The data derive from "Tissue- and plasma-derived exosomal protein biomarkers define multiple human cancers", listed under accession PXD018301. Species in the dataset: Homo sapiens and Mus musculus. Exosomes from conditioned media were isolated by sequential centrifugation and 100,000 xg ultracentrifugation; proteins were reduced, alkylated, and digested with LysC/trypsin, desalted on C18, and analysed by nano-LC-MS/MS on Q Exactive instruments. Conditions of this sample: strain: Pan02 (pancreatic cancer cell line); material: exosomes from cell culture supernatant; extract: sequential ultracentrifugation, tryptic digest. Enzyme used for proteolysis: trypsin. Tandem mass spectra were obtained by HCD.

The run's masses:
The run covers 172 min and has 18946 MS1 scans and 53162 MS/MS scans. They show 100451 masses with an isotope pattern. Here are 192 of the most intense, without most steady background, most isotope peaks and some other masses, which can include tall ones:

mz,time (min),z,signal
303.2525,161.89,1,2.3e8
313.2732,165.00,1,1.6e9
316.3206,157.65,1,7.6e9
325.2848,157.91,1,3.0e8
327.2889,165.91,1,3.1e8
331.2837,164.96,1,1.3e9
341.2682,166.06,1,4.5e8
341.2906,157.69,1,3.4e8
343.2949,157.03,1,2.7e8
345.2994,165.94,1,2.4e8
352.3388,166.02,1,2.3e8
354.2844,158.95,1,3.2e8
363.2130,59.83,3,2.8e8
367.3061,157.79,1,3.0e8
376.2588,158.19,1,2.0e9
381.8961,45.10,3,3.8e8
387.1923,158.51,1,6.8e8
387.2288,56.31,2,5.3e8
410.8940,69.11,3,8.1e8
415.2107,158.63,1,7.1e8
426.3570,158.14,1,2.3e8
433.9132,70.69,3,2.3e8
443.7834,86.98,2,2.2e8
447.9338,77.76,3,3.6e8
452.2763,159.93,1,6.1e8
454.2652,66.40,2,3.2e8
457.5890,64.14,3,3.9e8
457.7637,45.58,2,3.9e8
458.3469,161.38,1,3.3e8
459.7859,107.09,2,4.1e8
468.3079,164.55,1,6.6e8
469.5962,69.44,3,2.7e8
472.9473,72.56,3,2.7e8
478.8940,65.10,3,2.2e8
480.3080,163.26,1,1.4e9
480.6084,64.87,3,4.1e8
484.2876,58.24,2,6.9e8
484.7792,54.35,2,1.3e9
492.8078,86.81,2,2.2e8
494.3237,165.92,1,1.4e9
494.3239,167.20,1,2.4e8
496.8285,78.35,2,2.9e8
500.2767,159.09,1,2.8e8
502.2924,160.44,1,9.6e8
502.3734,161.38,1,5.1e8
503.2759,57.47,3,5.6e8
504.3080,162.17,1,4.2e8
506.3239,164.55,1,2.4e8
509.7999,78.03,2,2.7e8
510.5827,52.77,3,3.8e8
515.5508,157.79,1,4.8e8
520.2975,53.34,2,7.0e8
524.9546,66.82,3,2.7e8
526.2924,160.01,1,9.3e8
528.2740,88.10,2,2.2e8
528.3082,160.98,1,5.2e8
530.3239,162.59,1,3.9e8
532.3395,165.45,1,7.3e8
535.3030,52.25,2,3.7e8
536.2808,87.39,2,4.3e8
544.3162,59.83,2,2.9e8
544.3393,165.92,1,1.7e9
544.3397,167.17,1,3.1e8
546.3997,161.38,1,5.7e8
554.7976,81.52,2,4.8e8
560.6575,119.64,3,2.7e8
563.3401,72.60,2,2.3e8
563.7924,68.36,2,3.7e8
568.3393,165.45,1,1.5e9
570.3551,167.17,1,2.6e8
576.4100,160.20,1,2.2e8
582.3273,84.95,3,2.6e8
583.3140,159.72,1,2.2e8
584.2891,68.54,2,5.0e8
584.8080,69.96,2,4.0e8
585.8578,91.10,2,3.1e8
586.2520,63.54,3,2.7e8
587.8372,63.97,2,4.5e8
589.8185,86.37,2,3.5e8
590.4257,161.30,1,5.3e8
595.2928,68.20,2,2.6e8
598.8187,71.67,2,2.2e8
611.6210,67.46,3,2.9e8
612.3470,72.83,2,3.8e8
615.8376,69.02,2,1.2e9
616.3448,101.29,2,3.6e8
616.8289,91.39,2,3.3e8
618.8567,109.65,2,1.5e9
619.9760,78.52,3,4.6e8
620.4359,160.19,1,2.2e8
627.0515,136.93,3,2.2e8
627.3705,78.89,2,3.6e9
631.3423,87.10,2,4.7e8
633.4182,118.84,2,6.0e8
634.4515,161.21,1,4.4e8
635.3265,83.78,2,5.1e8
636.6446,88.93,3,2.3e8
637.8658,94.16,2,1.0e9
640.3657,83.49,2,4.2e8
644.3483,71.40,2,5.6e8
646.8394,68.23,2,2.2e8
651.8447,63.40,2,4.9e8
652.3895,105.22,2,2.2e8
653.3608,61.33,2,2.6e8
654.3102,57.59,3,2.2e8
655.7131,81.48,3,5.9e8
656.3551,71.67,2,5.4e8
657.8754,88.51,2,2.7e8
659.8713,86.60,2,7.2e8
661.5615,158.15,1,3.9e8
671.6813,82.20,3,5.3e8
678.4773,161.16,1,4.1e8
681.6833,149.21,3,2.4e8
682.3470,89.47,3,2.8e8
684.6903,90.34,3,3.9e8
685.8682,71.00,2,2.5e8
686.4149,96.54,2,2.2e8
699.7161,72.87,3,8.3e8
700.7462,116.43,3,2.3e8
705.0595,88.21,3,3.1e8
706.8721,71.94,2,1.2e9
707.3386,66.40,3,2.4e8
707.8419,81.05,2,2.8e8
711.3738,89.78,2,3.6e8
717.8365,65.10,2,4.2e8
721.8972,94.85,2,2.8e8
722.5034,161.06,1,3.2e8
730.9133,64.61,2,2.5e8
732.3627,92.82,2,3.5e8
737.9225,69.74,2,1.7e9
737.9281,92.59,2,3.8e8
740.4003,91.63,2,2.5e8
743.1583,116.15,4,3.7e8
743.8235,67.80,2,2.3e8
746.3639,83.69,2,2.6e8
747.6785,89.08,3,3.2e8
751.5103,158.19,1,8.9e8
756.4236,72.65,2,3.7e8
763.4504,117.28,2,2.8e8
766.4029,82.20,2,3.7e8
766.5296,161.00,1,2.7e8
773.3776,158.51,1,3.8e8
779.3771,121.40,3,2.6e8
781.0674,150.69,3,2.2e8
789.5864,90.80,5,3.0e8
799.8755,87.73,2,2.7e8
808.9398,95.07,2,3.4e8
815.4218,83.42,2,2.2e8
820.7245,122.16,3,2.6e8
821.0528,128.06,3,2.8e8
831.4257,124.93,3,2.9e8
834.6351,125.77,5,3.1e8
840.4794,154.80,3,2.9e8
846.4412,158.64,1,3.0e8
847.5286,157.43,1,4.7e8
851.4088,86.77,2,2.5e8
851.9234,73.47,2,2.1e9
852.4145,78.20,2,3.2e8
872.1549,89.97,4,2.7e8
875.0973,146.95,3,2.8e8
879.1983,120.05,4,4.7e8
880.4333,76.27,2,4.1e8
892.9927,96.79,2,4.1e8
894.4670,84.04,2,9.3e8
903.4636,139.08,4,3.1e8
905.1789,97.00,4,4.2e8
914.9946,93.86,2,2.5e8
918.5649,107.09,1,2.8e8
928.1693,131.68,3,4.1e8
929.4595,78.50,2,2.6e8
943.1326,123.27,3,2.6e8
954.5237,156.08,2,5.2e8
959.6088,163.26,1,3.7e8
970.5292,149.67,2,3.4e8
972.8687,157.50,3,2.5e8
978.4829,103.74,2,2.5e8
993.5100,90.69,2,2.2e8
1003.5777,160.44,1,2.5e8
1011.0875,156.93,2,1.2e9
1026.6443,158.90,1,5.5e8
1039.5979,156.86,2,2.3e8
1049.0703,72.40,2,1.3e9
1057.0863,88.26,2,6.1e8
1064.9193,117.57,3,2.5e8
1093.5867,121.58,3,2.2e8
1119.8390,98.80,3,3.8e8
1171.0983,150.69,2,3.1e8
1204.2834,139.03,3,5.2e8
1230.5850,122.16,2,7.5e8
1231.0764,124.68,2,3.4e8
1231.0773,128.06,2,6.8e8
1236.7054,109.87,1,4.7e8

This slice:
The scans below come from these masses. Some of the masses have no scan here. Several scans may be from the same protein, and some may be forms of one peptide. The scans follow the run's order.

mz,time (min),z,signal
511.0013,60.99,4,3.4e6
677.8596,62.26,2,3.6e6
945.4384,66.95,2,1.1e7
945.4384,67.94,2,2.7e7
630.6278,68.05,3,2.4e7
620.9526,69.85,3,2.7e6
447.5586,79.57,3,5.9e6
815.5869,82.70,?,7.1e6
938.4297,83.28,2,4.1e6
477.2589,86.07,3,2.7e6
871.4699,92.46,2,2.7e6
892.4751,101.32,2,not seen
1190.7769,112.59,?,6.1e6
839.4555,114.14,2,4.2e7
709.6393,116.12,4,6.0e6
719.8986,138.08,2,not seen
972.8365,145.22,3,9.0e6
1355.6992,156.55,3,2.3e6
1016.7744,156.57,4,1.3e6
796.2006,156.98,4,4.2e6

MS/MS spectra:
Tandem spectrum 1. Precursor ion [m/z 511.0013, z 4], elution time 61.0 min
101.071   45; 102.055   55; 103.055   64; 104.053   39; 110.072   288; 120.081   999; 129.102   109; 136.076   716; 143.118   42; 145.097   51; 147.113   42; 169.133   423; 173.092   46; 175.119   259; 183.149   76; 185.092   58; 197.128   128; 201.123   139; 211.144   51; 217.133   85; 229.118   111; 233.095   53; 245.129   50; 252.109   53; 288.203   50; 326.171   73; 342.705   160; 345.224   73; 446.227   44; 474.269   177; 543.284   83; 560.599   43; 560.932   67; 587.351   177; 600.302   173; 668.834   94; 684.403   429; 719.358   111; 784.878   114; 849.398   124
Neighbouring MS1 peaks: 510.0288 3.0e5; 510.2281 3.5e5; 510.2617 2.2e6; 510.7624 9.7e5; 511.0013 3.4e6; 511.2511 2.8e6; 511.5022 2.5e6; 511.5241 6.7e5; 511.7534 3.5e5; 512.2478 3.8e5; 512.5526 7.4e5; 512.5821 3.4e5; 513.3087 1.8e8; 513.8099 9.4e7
Fragment assignments: 175.119 = y1+ +R | 543.284 = y8++ | 600.302 = y9++ +N | 668.834 = y10++ +H | 446.227 = y10+++ | 719.358 = y11++ +T | 784.878 = y12++ +M | 849.398 = y13++ +E | 245.129 = b2+ +FP | 217.133 = a2+ | 169.133 = internal-PV-CO | 197.128 = internal-PV | 201.123 = internal-VE-CO | 229.118 = internal-VE | 233.095 = internal-MT | 252.109 = internal-HN | 326.171 = internal-PVE | 102.055 = immonium E | 104.053 = immonium M | 110.072 = immonium H | 120.081 = immonium F
Best match: FPVEMTHNHNFRLNER (0.99)

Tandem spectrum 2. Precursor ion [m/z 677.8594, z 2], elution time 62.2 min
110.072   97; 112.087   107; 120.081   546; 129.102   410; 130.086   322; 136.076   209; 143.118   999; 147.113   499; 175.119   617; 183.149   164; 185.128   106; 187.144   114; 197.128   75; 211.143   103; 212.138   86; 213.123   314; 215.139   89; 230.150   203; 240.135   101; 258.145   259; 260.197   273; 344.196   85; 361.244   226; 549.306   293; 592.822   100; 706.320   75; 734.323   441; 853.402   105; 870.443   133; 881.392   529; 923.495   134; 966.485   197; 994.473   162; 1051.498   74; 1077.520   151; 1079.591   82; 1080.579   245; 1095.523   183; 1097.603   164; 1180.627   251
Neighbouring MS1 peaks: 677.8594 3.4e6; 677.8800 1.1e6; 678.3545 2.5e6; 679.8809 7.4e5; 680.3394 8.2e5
Fragment assignments: 147.113 = y1+ +K | 260.197 = y2+ +L | 361.244 = y3+ +T | 734.323 = b7+ | 881.392 = b8+ +F | 994.473 = b9+ +I | 1095.523 = b10+ +T | 129.102 = y1-H2O+ | 130.086 = y1-NH3+ | 1077.520 = b10-H2O+ | 853.402 = a8+ | 966.485 = a9+ | 112.087 = immonium R-NH3 | 120.081 = immonium F
Best match: C[+57.0215]RSSGSVFITLK (0.90)

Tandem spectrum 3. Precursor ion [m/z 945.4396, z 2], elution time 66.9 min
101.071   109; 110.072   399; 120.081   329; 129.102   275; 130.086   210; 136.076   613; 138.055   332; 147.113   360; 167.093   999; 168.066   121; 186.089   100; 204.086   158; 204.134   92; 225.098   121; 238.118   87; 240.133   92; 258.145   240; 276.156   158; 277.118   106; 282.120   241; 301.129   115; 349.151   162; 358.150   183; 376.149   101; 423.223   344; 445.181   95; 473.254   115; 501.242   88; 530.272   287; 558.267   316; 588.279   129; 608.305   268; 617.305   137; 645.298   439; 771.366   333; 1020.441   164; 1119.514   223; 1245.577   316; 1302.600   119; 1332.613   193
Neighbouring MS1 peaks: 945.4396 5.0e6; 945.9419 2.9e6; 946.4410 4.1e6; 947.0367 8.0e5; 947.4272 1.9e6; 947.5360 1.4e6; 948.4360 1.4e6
Fragment assignments: 147.113 = y1+ +K | 276.156 = y2+ +E | 423.223 = y3+ +F | 608.305 = y5+ +GQ | 771.366 = y6+ +Y | 1245.577 = y10+ | 1332.613 = y11+ +S | 258.145 = b2+ +[+57.0215]-VT | 558.267 = b4+ +YH | 645.298 = b5+ +S | 1020.441 = b8+ +PDY | 1119.514 = b9+ +V | 130.086 = y1-NH3+ | 240.133 = b2-H2O+ | 129.102 = a1+ | 530.272 = a4+ | 617.305 = a5+ | 186.089 = internal-GQ | 225.098 = internal-HS | 277.118 = internal-FE | 301.129 = internal-YH | 349.151 = internal-YGQ | 376.149 = internal-PDY | 101.071 = immonium Q | 110.072 = immonium H | 120.081 = immonium F | 136.076 = immonium Y
Best match: [+57.0215]-VTYHSPDYVYGQFEK (0.60); or VTYH[+57.0215]SPDYVYGQFEK (0.10)

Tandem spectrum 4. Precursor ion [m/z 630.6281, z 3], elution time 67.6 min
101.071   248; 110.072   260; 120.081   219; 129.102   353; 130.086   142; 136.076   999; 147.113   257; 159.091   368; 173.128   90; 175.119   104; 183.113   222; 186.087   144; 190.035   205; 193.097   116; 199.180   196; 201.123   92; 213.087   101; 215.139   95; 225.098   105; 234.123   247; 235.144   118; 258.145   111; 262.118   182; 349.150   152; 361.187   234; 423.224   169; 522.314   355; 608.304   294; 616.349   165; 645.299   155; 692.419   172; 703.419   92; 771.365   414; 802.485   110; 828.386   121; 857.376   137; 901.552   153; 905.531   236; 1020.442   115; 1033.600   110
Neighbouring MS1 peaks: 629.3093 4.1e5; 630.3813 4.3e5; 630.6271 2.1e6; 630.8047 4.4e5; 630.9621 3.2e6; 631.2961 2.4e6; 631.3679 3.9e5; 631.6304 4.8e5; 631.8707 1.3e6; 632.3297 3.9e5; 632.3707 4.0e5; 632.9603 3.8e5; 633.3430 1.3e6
Fragment assignments: 147.113 = y1+ +K | 423.224 = y3+ +FE | 608.304 = y5+ +GQ | 771.365 = y6+ +Y | 201.123 = b2+ +VT | 645.299 = b5+ +YH[+57.0215]S | 857.376 = b7+ +PD | 1020.442 = b8+ +Y | 129.102 = y1-H2O+ | 130.086 = y1-NH3+ | 258.145 = y2-H2O+ | 183.113 = b2-H2O+ | 173.128 = a2+ | 186.087 = internal-GQ | 213.087 = internal-PD | 349.150 = internal-YGQ | 101.071 = immonium Q | 110.072 = immonium H | 120.081 = immonium F | 136.076 = immonium Y
Best match: VTYH[+57.0215]SPDYVYGQFEK (0.65)

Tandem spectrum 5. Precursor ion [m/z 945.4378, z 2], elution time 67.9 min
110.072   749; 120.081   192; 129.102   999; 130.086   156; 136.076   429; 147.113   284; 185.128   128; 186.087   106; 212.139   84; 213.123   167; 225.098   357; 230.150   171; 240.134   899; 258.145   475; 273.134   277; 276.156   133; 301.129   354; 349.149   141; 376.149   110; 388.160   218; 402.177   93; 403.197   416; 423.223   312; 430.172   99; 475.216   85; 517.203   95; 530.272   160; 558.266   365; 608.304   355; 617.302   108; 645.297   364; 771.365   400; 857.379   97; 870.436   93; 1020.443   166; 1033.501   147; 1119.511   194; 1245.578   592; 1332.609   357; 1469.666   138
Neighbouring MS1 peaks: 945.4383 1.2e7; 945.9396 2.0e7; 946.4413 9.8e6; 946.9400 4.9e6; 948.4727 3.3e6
Fragment assignments: 147.113 = y1+ +K | 276.156 = y2+ +E | 423.223 = y3+ +F | 608.304 = y5+ +GQ | 771.365 = y6+ +Y | 870.436 = y7+ +V | 1033.501 = y8+ +Y | 1245.578 = y10+ +PD | 1332.609 = y11+ +S | 1469.666 = y12+ +H | 258.145 = b2+ +[+57.0215]-VT | 558.266 = b4+ +YH | 645.297 = b5+ +S | 857.379 = b7+ +PD | 1020.443 = b8+ +Y | 1119.511 = b9+ +V | 130.086 = y1-NH3+ | 240.134 = b2-H2O+ | 403.197 = b3-H2O+ | 129.102 = a1+ | 230.150 = a2+ | 530.272 = a4+ | 617.302 = a5+ | 186.087 = internal-GQ | 225.098 = internal-HS | 273.134 = internal-YH-CO | 301.129 = internal-YH | 349.149 = internal-YGQ | 376.149 = internal-PDY | 388.160 = internal-YHS | 402.177 = internal-TYH | 475.216 = internal-PDYV | 110.072 = immonium H | 120.081 = immonium F | 136.076 = immonium Y
Best match: [+57.0215]-VTYHSPDYVYGQFEK (0.70)

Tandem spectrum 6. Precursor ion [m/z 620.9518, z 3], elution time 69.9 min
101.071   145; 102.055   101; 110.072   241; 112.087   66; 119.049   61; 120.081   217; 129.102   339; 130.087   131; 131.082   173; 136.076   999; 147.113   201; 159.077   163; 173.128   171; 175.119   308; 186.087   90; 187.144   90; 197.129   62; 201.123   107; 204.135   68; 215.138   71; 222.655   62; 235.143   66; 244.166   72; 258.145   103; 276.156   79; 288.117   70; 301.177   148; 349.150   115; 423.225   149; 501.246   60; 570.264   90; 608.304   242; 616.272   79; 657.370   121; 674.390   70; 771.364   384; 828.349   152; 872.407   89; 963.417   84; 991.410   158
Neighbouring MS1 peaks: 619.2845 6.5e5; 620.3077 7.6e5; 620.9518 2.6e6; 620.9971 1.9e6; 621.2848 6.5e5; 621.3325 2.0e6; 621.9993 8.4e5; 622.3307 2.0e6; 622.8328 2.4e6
Fragment assignments: 147.113 = y1+ +K | 276.156 = y2+ +E | 423.225 = y3+ +F | 608.304 = y5+ +GQ | 771.364 = y6+ +Y | 201.123 = b2+ +VT | 501.246 = b4+ +YH | 616.272 = b5+ +S[+27.9949] | 828.349 = b7+ +PD | 991.410 = b8+ +Y | 129.102 = y1-H2O+ | 130.087 = y1-NH3+ | 258.145 = y2-H2O+ | 173.128 = a2+ | 963.417 = a8+ | 186.087 = internal-GQ | 349.150 = internal-YGQ | 101.071 = immonium Q | 102.055 = immonium E | 110.072 = immonium H | 120.081 = immonium F | 136.076 = immonium Y
Best match: VTYHS[+27.9949]PDYVYGQFEK (0.85)

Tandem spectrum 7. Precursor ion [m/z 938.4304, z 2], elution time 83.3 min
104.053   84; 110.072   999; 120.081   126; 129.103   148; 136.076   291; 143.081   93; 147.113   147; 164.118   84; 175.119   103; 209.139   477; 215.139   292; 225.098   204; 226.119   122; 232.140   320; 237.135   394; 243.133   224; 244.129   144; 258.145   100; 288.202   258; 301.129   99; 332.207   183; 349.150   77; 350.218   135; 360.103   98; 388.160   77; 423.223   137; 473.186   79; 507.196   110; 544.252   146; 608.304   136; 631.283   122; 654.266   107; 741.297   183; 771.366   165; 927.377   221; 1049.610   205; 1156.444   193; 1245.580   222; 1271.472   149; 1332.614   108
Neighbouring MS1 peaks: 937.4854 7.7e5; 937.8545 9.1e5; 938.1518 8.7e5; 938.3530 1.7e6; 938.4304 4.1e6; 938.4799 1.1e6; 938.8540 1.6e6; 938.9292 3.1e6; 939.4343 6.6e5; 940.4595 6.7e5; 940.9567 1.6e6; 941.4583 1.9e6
Against scan 6, this peptide measures about 15.01 Da heavier. Shared peaks include scan 6's y1+, y3+, y5+ and y6+. Moved by the same mass: scan 6's b5+ to 631.283.
Fragment assignments: 147.113 = y1+ +K | 423.223 = y3+ +FE | 608.304 = y5+ +GQ | 771.366 = y6+ +Y | 1245.580 = y10+ | 1332.614 = y11+ +S | 143.081 = b1+ +[+43.0058]-V | 244.129 = b2+ +T | 544.252 = b4+ +YH | 631.283 = b5+ +S | 129.103 = y1-H2O+ | 258.145 = y2-H2O+ | 226.119 = b2-H2O+ | 225.098 = internal-HS | 301.129 = internal-YH | 349.150 = internal-YGQ | 388.160 = internal-YHS | 110.072 = immonium H | 120.081 = immonium F | 136.076 = immonium Y
Best match: [+43.0058]-VTYHSPDYVYGQFEK (0.85)

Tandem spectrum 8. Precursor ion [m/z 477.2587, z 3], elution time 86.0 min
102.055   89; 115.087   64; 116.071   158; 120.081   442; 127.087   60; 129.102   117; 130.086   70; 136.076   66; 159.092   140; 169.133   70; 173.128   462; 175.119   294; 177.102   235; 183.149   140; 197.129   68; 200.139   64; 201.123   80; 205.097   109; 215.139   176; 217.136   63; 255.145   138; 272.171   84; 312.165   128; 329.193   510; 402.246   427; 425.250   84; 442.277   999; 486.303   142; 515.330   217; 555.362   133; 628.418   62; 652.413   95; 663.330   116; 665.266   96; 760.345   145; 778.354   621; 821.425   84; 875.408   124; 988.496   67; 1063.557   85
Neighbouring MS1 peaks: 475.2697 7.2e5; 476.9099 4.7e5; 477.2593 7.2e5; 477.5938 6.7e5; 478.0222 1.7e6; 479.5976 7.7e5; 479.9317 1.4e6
Fragment assignments: 175.119 = y1+ +R | 272.171 = y2+ +P | 329.193 = y3+ +G | 442.277 = y4+ +L | 555.362 = y5+ +L | 652.413 = y6+ +P | 201.123 = b3++ +LMR | 663.330 = b5+ +FD | 778.354 = b6+ +D | 875.408 = b7+ +P | 988.496 = b8+ +L | 255.145 = y2-NH3+ | 312.165 = y3-NH3+ | 425.250 = y4-NH3+ | 760.345 = b6-H2O+ | 217.136 = a2+ | 120.081 = immonium F
Best match: LMRFDDPLLGPR (0.99)

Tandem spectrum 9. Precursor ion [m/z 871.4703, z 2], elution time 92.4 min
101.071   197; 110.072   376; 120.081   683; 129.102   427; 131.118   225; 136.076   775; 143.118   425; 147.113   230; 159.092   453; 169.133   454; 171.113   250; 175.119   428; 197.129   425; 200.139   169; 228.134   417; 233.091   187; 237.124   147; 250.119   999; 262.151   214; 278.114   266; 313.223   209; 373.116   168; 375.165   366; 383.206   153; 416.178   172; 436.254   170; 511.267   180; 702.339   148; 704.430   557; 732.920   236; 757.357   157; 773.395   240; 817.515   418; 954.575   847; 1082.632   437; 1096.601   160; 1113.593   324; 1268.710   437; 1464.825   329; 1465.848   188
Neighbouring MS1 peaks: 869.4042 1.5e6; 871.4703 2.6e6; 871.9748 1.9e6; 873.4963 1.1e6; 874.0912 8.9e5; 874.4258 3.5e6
Fragment assignments: 175.119 = y1+ +R | 704.430 = y6+ | 817.515 = y7+ +I | 954.575 = y8+ +H | 1082.632 = y9+ +Q | 1268.710 = y10+ +W | 1464.825 = y12+ +PV | 732.920 = y12++ | 278.114 = b2+ +NY | 375.165 = b3+ +P | 250.119 = a2+ | 169.133 = internal-PV-CO | 197.129 = internal-PV | 383.206 = internal-PVW | 511.267 = internal-PVWQ | 101.071 = immonium Q | 110.072 = immonium H | 136.076 = immonium Y | 159.092 = immonium W
Best match: NYPVWQHITLTTLR (0.99)

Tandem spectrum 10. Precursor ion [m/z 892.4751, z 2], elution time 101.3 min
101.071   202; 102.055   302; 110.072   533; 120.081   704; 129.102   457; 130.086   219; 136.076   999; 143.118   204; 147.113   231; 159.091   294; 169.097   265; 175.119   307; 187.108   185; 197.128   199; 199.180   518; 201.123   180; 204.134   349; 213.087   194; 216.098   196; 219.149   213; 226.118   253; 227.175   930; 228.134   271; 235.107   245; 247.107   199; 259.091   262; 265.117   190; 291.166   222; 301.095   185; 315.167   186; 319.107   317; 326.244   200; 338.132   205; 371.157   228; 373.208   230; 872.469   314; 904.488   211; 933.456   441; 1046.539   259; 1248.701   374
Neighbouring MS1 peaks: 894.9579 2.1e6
Fragment assignments: 147.113 = y1+ +K | 204.134 = y2+ +G | 291.166 = y3+ +S | 904.488 = y9+ | 226.118 = b2+ +QP | 129.102 = y1-H2O+ | 130.086 = y1-NH3+ | 187.108 = y2-NH3+ | 373.208 = y4-NH3+ | 338.132 = b3-NH3+ | 101.071 = a1+ | 102.055 = immonium E
Best match: QPEIGPASVMVGNLVSGK selected as M+1 (0.55)

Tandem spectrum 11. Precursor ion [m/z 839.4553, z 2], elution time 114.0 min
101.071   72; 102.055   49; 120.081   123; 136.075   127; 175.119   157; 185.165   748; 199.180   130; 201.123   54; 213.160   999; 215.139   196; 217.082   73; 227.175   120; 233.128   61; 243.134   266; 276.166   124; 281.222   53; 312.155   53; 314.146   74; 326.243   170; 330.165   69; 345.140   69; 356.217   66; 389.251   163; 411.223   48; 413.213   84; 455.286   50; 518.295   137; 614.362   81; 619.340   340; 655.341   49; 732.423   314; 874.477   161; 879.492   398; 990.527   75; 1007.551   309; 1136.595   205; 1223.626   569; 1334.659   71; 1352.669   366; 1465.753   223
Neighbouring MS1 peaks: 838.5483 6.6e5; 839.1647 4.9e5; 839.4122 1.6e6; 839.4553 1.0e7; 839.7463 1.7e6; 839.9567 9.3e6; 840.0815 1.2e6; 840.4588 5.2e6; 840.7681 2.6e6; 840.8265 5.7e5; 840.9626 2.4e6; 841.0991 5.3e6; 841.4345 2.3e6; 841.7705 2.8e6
Fragment assignments: 175.119 = y1+ +R | 276.166 = y2+ +T | 389.251 = y3+ +L | 518.295 = y4+ +E | 619.340 = y5+ +T | 732.423 = y6+ +L | 879.492 = y7+ +F | 1007.551 = y8+ +Q | 1136.595 = y9+ +E | 1223.626 = y10+ +S | 1352.669 = y11+ +E | 1465.753 = y12+ +L | 213.160 = b2+ +VL | 326.243 = b3+ +L | 455.286 = b4+ +E | 990.527 = y8-NH3+ | 1334.659 = y11-H2O+ | 185.165 = a2+ | 199.180 = internal-LL-CO | 215.139 = internal-LT | 217.082 = internal-ES | 227.175 = internal-LL | 243.134 = internal-LE | 312.155 = internal-LES-H2O | 330.165 = internal-LES | 345.140 = internal-SEQ | 356.217 = internal-LLE | 101.071 = immonium Q | 102.055 = immonium E | 120.081 = immonium F
Best match: VLLESEQFLTELTR (0.99)

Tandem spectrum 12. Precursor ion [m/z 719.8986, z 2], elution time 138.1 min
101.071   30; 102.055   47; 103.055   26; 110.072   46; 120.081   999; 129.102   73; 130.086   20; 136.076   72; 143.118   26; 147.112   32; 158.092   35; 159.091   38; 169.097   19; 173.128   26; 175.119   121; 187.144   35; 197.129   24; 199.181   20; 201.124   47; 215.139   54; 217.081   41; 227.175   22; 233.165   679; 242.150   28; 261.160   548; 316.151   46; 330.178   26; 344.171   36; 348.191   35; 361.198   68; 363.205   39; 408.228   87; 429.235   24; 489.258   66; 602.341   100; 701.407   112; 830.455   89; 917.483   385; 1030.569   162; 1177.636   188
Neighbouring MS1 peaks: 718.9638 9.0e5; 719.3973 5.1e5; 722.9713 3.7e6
Fragment assignments: 175.119 = y1+ +R | 361.198 = y2+ +W | 489.258 = y3+ +Q | 602.341 = y4+ +L | 701.407 = y5+ +V | 830.455 = y6+ +E | 917.483 = y7+ +S | 1030.569 = y8+ +L | 1177.636 = y9+ +F | 261.160 = b2+ +FL | 408.228 = b3+ +F | 158.092 = y1-NH3+ | 344.171 = y2-NH3+ | 233.165 = a2+ | 173.128 = internal-LS-CO | 201.124 = internal-LS | 217.081 = internal-SE | 242.150 = internal-LQ | 316.151 = internal-SEV | 348.191 = internal-FLS | 429.235 = internal-LSEV | 101.071 = immonium Q | 102.055 = immonium E | 120.081 = immonium F | 159.091 = immonium W
Best match: FLFLSEVLQWR selected as M+1 (0.99)

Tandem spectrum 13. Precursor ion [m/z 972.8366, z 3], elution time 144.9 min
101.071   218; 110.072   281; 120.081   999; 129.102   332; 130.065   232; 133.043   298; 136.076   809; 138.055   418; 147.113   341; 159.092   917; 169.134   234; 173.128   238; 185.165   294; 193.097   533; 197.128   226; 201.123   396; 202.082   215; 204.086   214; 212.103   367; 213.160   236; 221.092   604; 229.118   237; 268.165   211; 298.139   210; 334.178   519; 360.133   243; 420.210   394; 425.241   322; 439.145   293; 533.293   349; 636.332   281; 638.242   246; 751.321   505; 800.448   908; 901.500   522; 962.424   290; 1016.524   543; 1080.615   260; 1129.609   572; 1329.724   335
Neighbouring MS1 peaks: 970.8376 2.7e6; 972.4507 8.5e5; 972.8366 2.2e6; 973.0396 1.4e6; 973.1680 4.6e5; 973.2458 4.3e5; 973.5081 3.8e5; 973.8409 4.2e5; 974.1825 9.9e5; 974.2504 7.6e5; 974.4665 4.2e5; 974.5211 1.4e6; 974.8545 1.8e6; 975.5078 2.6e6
Fragment assignments: -
Best match: no peptide assigned

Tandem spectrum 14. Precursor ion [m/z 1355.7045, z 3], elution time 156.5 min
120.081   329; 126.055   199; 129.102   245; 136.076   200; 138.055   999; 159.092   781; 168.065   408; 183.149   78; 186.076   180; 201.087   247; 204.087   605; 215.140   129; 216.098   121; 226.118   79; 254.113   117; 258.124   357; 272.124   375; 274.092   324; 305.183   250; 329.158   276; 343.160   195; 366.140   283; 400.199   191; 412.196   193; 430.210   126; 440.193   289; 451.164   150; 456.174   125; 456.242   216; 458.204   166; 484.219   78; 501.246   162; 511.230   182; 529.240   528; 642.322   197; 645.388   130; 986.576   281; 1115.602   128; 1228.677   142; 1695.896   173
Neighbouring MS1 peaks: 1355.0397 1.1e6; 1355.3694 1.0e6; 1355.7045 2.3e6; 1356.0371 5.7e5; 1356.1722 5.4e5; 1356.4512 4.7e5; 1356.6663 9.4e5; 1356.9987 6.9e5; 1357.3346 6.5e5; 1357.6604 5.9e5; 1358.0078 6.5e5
Fragment assignments: 305.183 = y3+ +SAK | 645.388 = y6+ +NLL | 986.576 = y9+ +PLM | 1115.602 = y10+ +E | 1228.677 = y11+ +I | 1695.896 = y15+ | 201.087 = b2+ +EA | 272.124 = b3+ +A | 458.204 = b4+ +W | 529.240 = b5+ +A | 642.322 = b6+ +I | 129.102 = y1-H2O+ | 254.113 = b3-H2O+ | 440.193 = b4-H2O+ | 511.230 = b5-H2O+ | 430.210 = a4+ | 501.246 = a5+ | 215.140 = internal-IT | 216.098 = internal-TN | 258.124 = internal-AW | 329.158 = internal-AAW | 400.199 = internal-AAWA | 136.076 = immonium Y | 159.092 = immonium W
Best match: EAAWAITNYTSGGTVEQIVYLVHC[+57.0215]GIIEPLMNLLSAK selected as M+3 (0.90)

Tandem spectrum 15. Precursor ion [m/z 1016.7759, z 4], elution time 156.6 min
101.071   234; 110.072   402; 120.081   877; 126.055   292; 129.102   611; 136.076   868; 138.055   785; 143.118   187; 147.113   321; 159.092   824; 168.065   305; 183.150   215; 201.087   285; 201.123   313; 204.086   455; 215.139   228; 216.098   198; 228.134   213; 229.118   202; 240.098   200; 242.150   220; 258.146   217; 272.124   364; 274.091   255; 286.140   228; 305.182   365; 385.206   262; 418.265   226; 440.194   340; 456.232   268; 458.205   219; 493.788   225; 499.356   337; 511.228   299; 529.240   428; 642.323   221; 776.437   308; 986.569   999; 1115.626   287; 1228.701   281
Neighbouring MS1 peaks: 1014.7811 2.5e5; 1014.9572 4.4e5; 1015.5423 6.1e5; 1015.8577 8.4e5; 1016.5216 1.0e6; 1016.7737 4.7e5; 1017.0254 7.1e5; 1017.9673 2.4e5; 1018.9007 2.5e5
Fragment assignments: 147.113 = y1+ +K | 305.182 = y3+ +SA | 418.265 = y4+ +L | 776.437 = y7+ +MNL | 986.569 = y9+ +PL | 493.788 = y9++ | 1228.701 = y11+ +IE | 201.087 = b2+ +EA | 272.124 = b3+ +A | 458.205 = b4+ +W | 529.240 = b5+ +A | 642.323 = b6+ +I | 129.102 = y1-H2O+ | 201.123 = y2-NH3+ | 440.194 = b4-H2O+ | 511.228 = b5-H2O+ | 215.139 = internal-IT | 216.098 = internal-TN | 228.134 = internal-NL | 229.118 = internal-VE | 242.150 = internal-QI | 258.146 = internal-GTV | 101.071 = immonium Q | 110.072 = immonium H | 136.076 = immonium Y | 159.092 = immonium W
Best match: EAAWAITNYTSGGTVEQIVYLVHC[+57.0215]GIIEPLMNLLSAK selected as M+2 (0.90)

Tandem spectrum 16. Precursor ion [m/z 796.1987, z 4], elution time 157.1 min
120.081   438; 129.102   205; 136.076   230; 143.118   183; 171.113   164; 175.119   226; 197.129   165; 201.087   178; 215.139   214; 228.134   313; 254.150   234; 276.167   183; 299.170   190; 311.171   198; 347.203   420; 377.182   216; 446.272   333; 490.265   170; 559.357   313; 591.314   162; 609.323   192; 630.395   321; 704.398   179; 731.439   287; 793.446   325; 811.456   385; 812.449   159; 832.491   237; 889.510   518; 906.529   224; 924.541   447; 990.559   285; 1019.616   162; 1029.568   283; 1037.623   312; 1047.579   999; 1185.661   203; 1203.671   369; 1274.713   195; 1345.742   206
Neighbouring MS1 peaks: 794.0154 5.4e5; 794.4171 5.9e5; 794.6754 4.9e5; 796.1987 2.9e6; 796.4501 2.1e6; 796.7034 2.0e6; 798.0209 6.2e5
Fragment assignments: 175.119 = y1+ +R | 276.167 = y2+ +T | 347.203 = y3+ +A | 446.272 = y4+ +V | 559.357 = y5+ +L | 630.395 = y6+ +A | 731.439 = y7+ +T | 832.491 = y8+ +T | 889.510 = y9+ +G | 990.559 = y10+ +T | 1047.579 = y11+ +G | 1203.671 = y13+ +GV | 1274.713 = y14+ +A | 1345.742 = y15+ +A | 811.456 = b8+ | 924.541 = b9+ +L | 1037.623 = b10+ +L | 1029.568 = y11-H2O+ | 1185.661 = y13-H2O+ | 609.323 = b6-H2O+ | 793.446 = b8-H2O+ | 906.529 = b9-H2O+ | 1019.616 = b10-H2O+ | 143.118 = internal-LG-CO | 171.113 = internal-LG | 197.129 = internal-PV | 215.139 = internal-LT | 228.134 = internal-LGG | 299.170 = internal-GGIA
Best match: EPVSLTLALLLGGLTMGGIAAGVGTGTTALVATR (0.99)

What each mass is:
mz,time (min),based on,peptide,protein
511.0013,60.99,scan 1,FPVEMTHNHNFRLNER,Serpind1
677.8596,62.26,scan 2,C[+57.0215]RSSGSVFITLK,Srp14
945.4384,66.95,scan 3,[+57.0215]-VTYHSPDYVYGQFEK (uncertain),"a variant or close relative of MLV-related proviral Env polyprotein (P10404), if the peptide is right"
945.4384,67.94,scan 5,[+57.0215]-VTYHSPDYVYGQFEK (uncertain),"a variant or close relative of MLV-related proviral Env polyprotein (P10404), if the peptide is right"
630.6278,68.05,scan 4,VTYH[+57.0215]SPDYVYGQFEK (uncertain),"a variant or close relative of MLV-related proviral Env polyprotein (P10404), if the peptide is right"
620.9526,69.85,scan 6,VTYHS[+27.9949]PDYVYGQFEK,a variant or close relative of MLV-related proviral Env polyprotein (P10404)
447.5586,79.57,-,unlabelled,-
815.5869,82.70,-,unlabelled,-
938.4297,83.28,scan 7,[+43.0058]-VTYHSPDYVYGQFEK,a variant or close relative of MLV-related proviral Env polyprotein (P10404)
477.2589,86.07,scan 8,LMRFDDPLLGPR,Lars1
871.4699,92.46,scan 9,NYPVWQHITLTTLR,Lars1
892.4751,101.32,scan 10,QPEIGPASVMVGNLVSGK selected as M+1 (uncertain),"DIP2C, if the peptide is right"
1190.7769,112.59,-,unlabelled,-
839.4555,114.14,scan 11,VLLESEQFLTELTR,Srp14
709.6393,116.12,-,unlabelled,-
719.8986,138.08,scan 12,FLFLSEVLQWR selected as M+1,DIP2C
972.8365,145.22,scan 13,unlabelled,-
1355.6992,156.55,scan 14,EAAWAITNYTSGGTVEQIVYLVHC[+57.0215]GIIEPLMNLLSAK selected as M+3,Kpna2
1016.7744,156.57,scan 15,EAAWAITNYTSGGTVEQIVYLVHC[+57.0215]GIIEPLMNLLSAK selected as M+2,Kpna2
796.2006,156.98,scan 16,EPVSLTLALLLGGLTMGGIAAGVGTGTTALVATR,a variant or close relative of MLV-related proviral Env polyprotein (P10404)

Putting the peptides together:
- Scans 2 and 11: 2 peptides of Signal recognition particle 14 kDa protein (Srp14, P16254). These scans cover residues 2-15 and 20-31 of its 110 residues.
- Scans 6, 7 and 16: 2 peptides of MLV-related proviral Env polyprotein (P10404) or of its close relatives. Scans 3, 4 and 5 may belong here too.
- Scans 8 and 9: 2 peptides of Leucine--tRNA ligase, cytoplasmic (Lars1, Q8BMJ2). These scans cover residues 945-958 and 1117-1128 of its 1178 residues.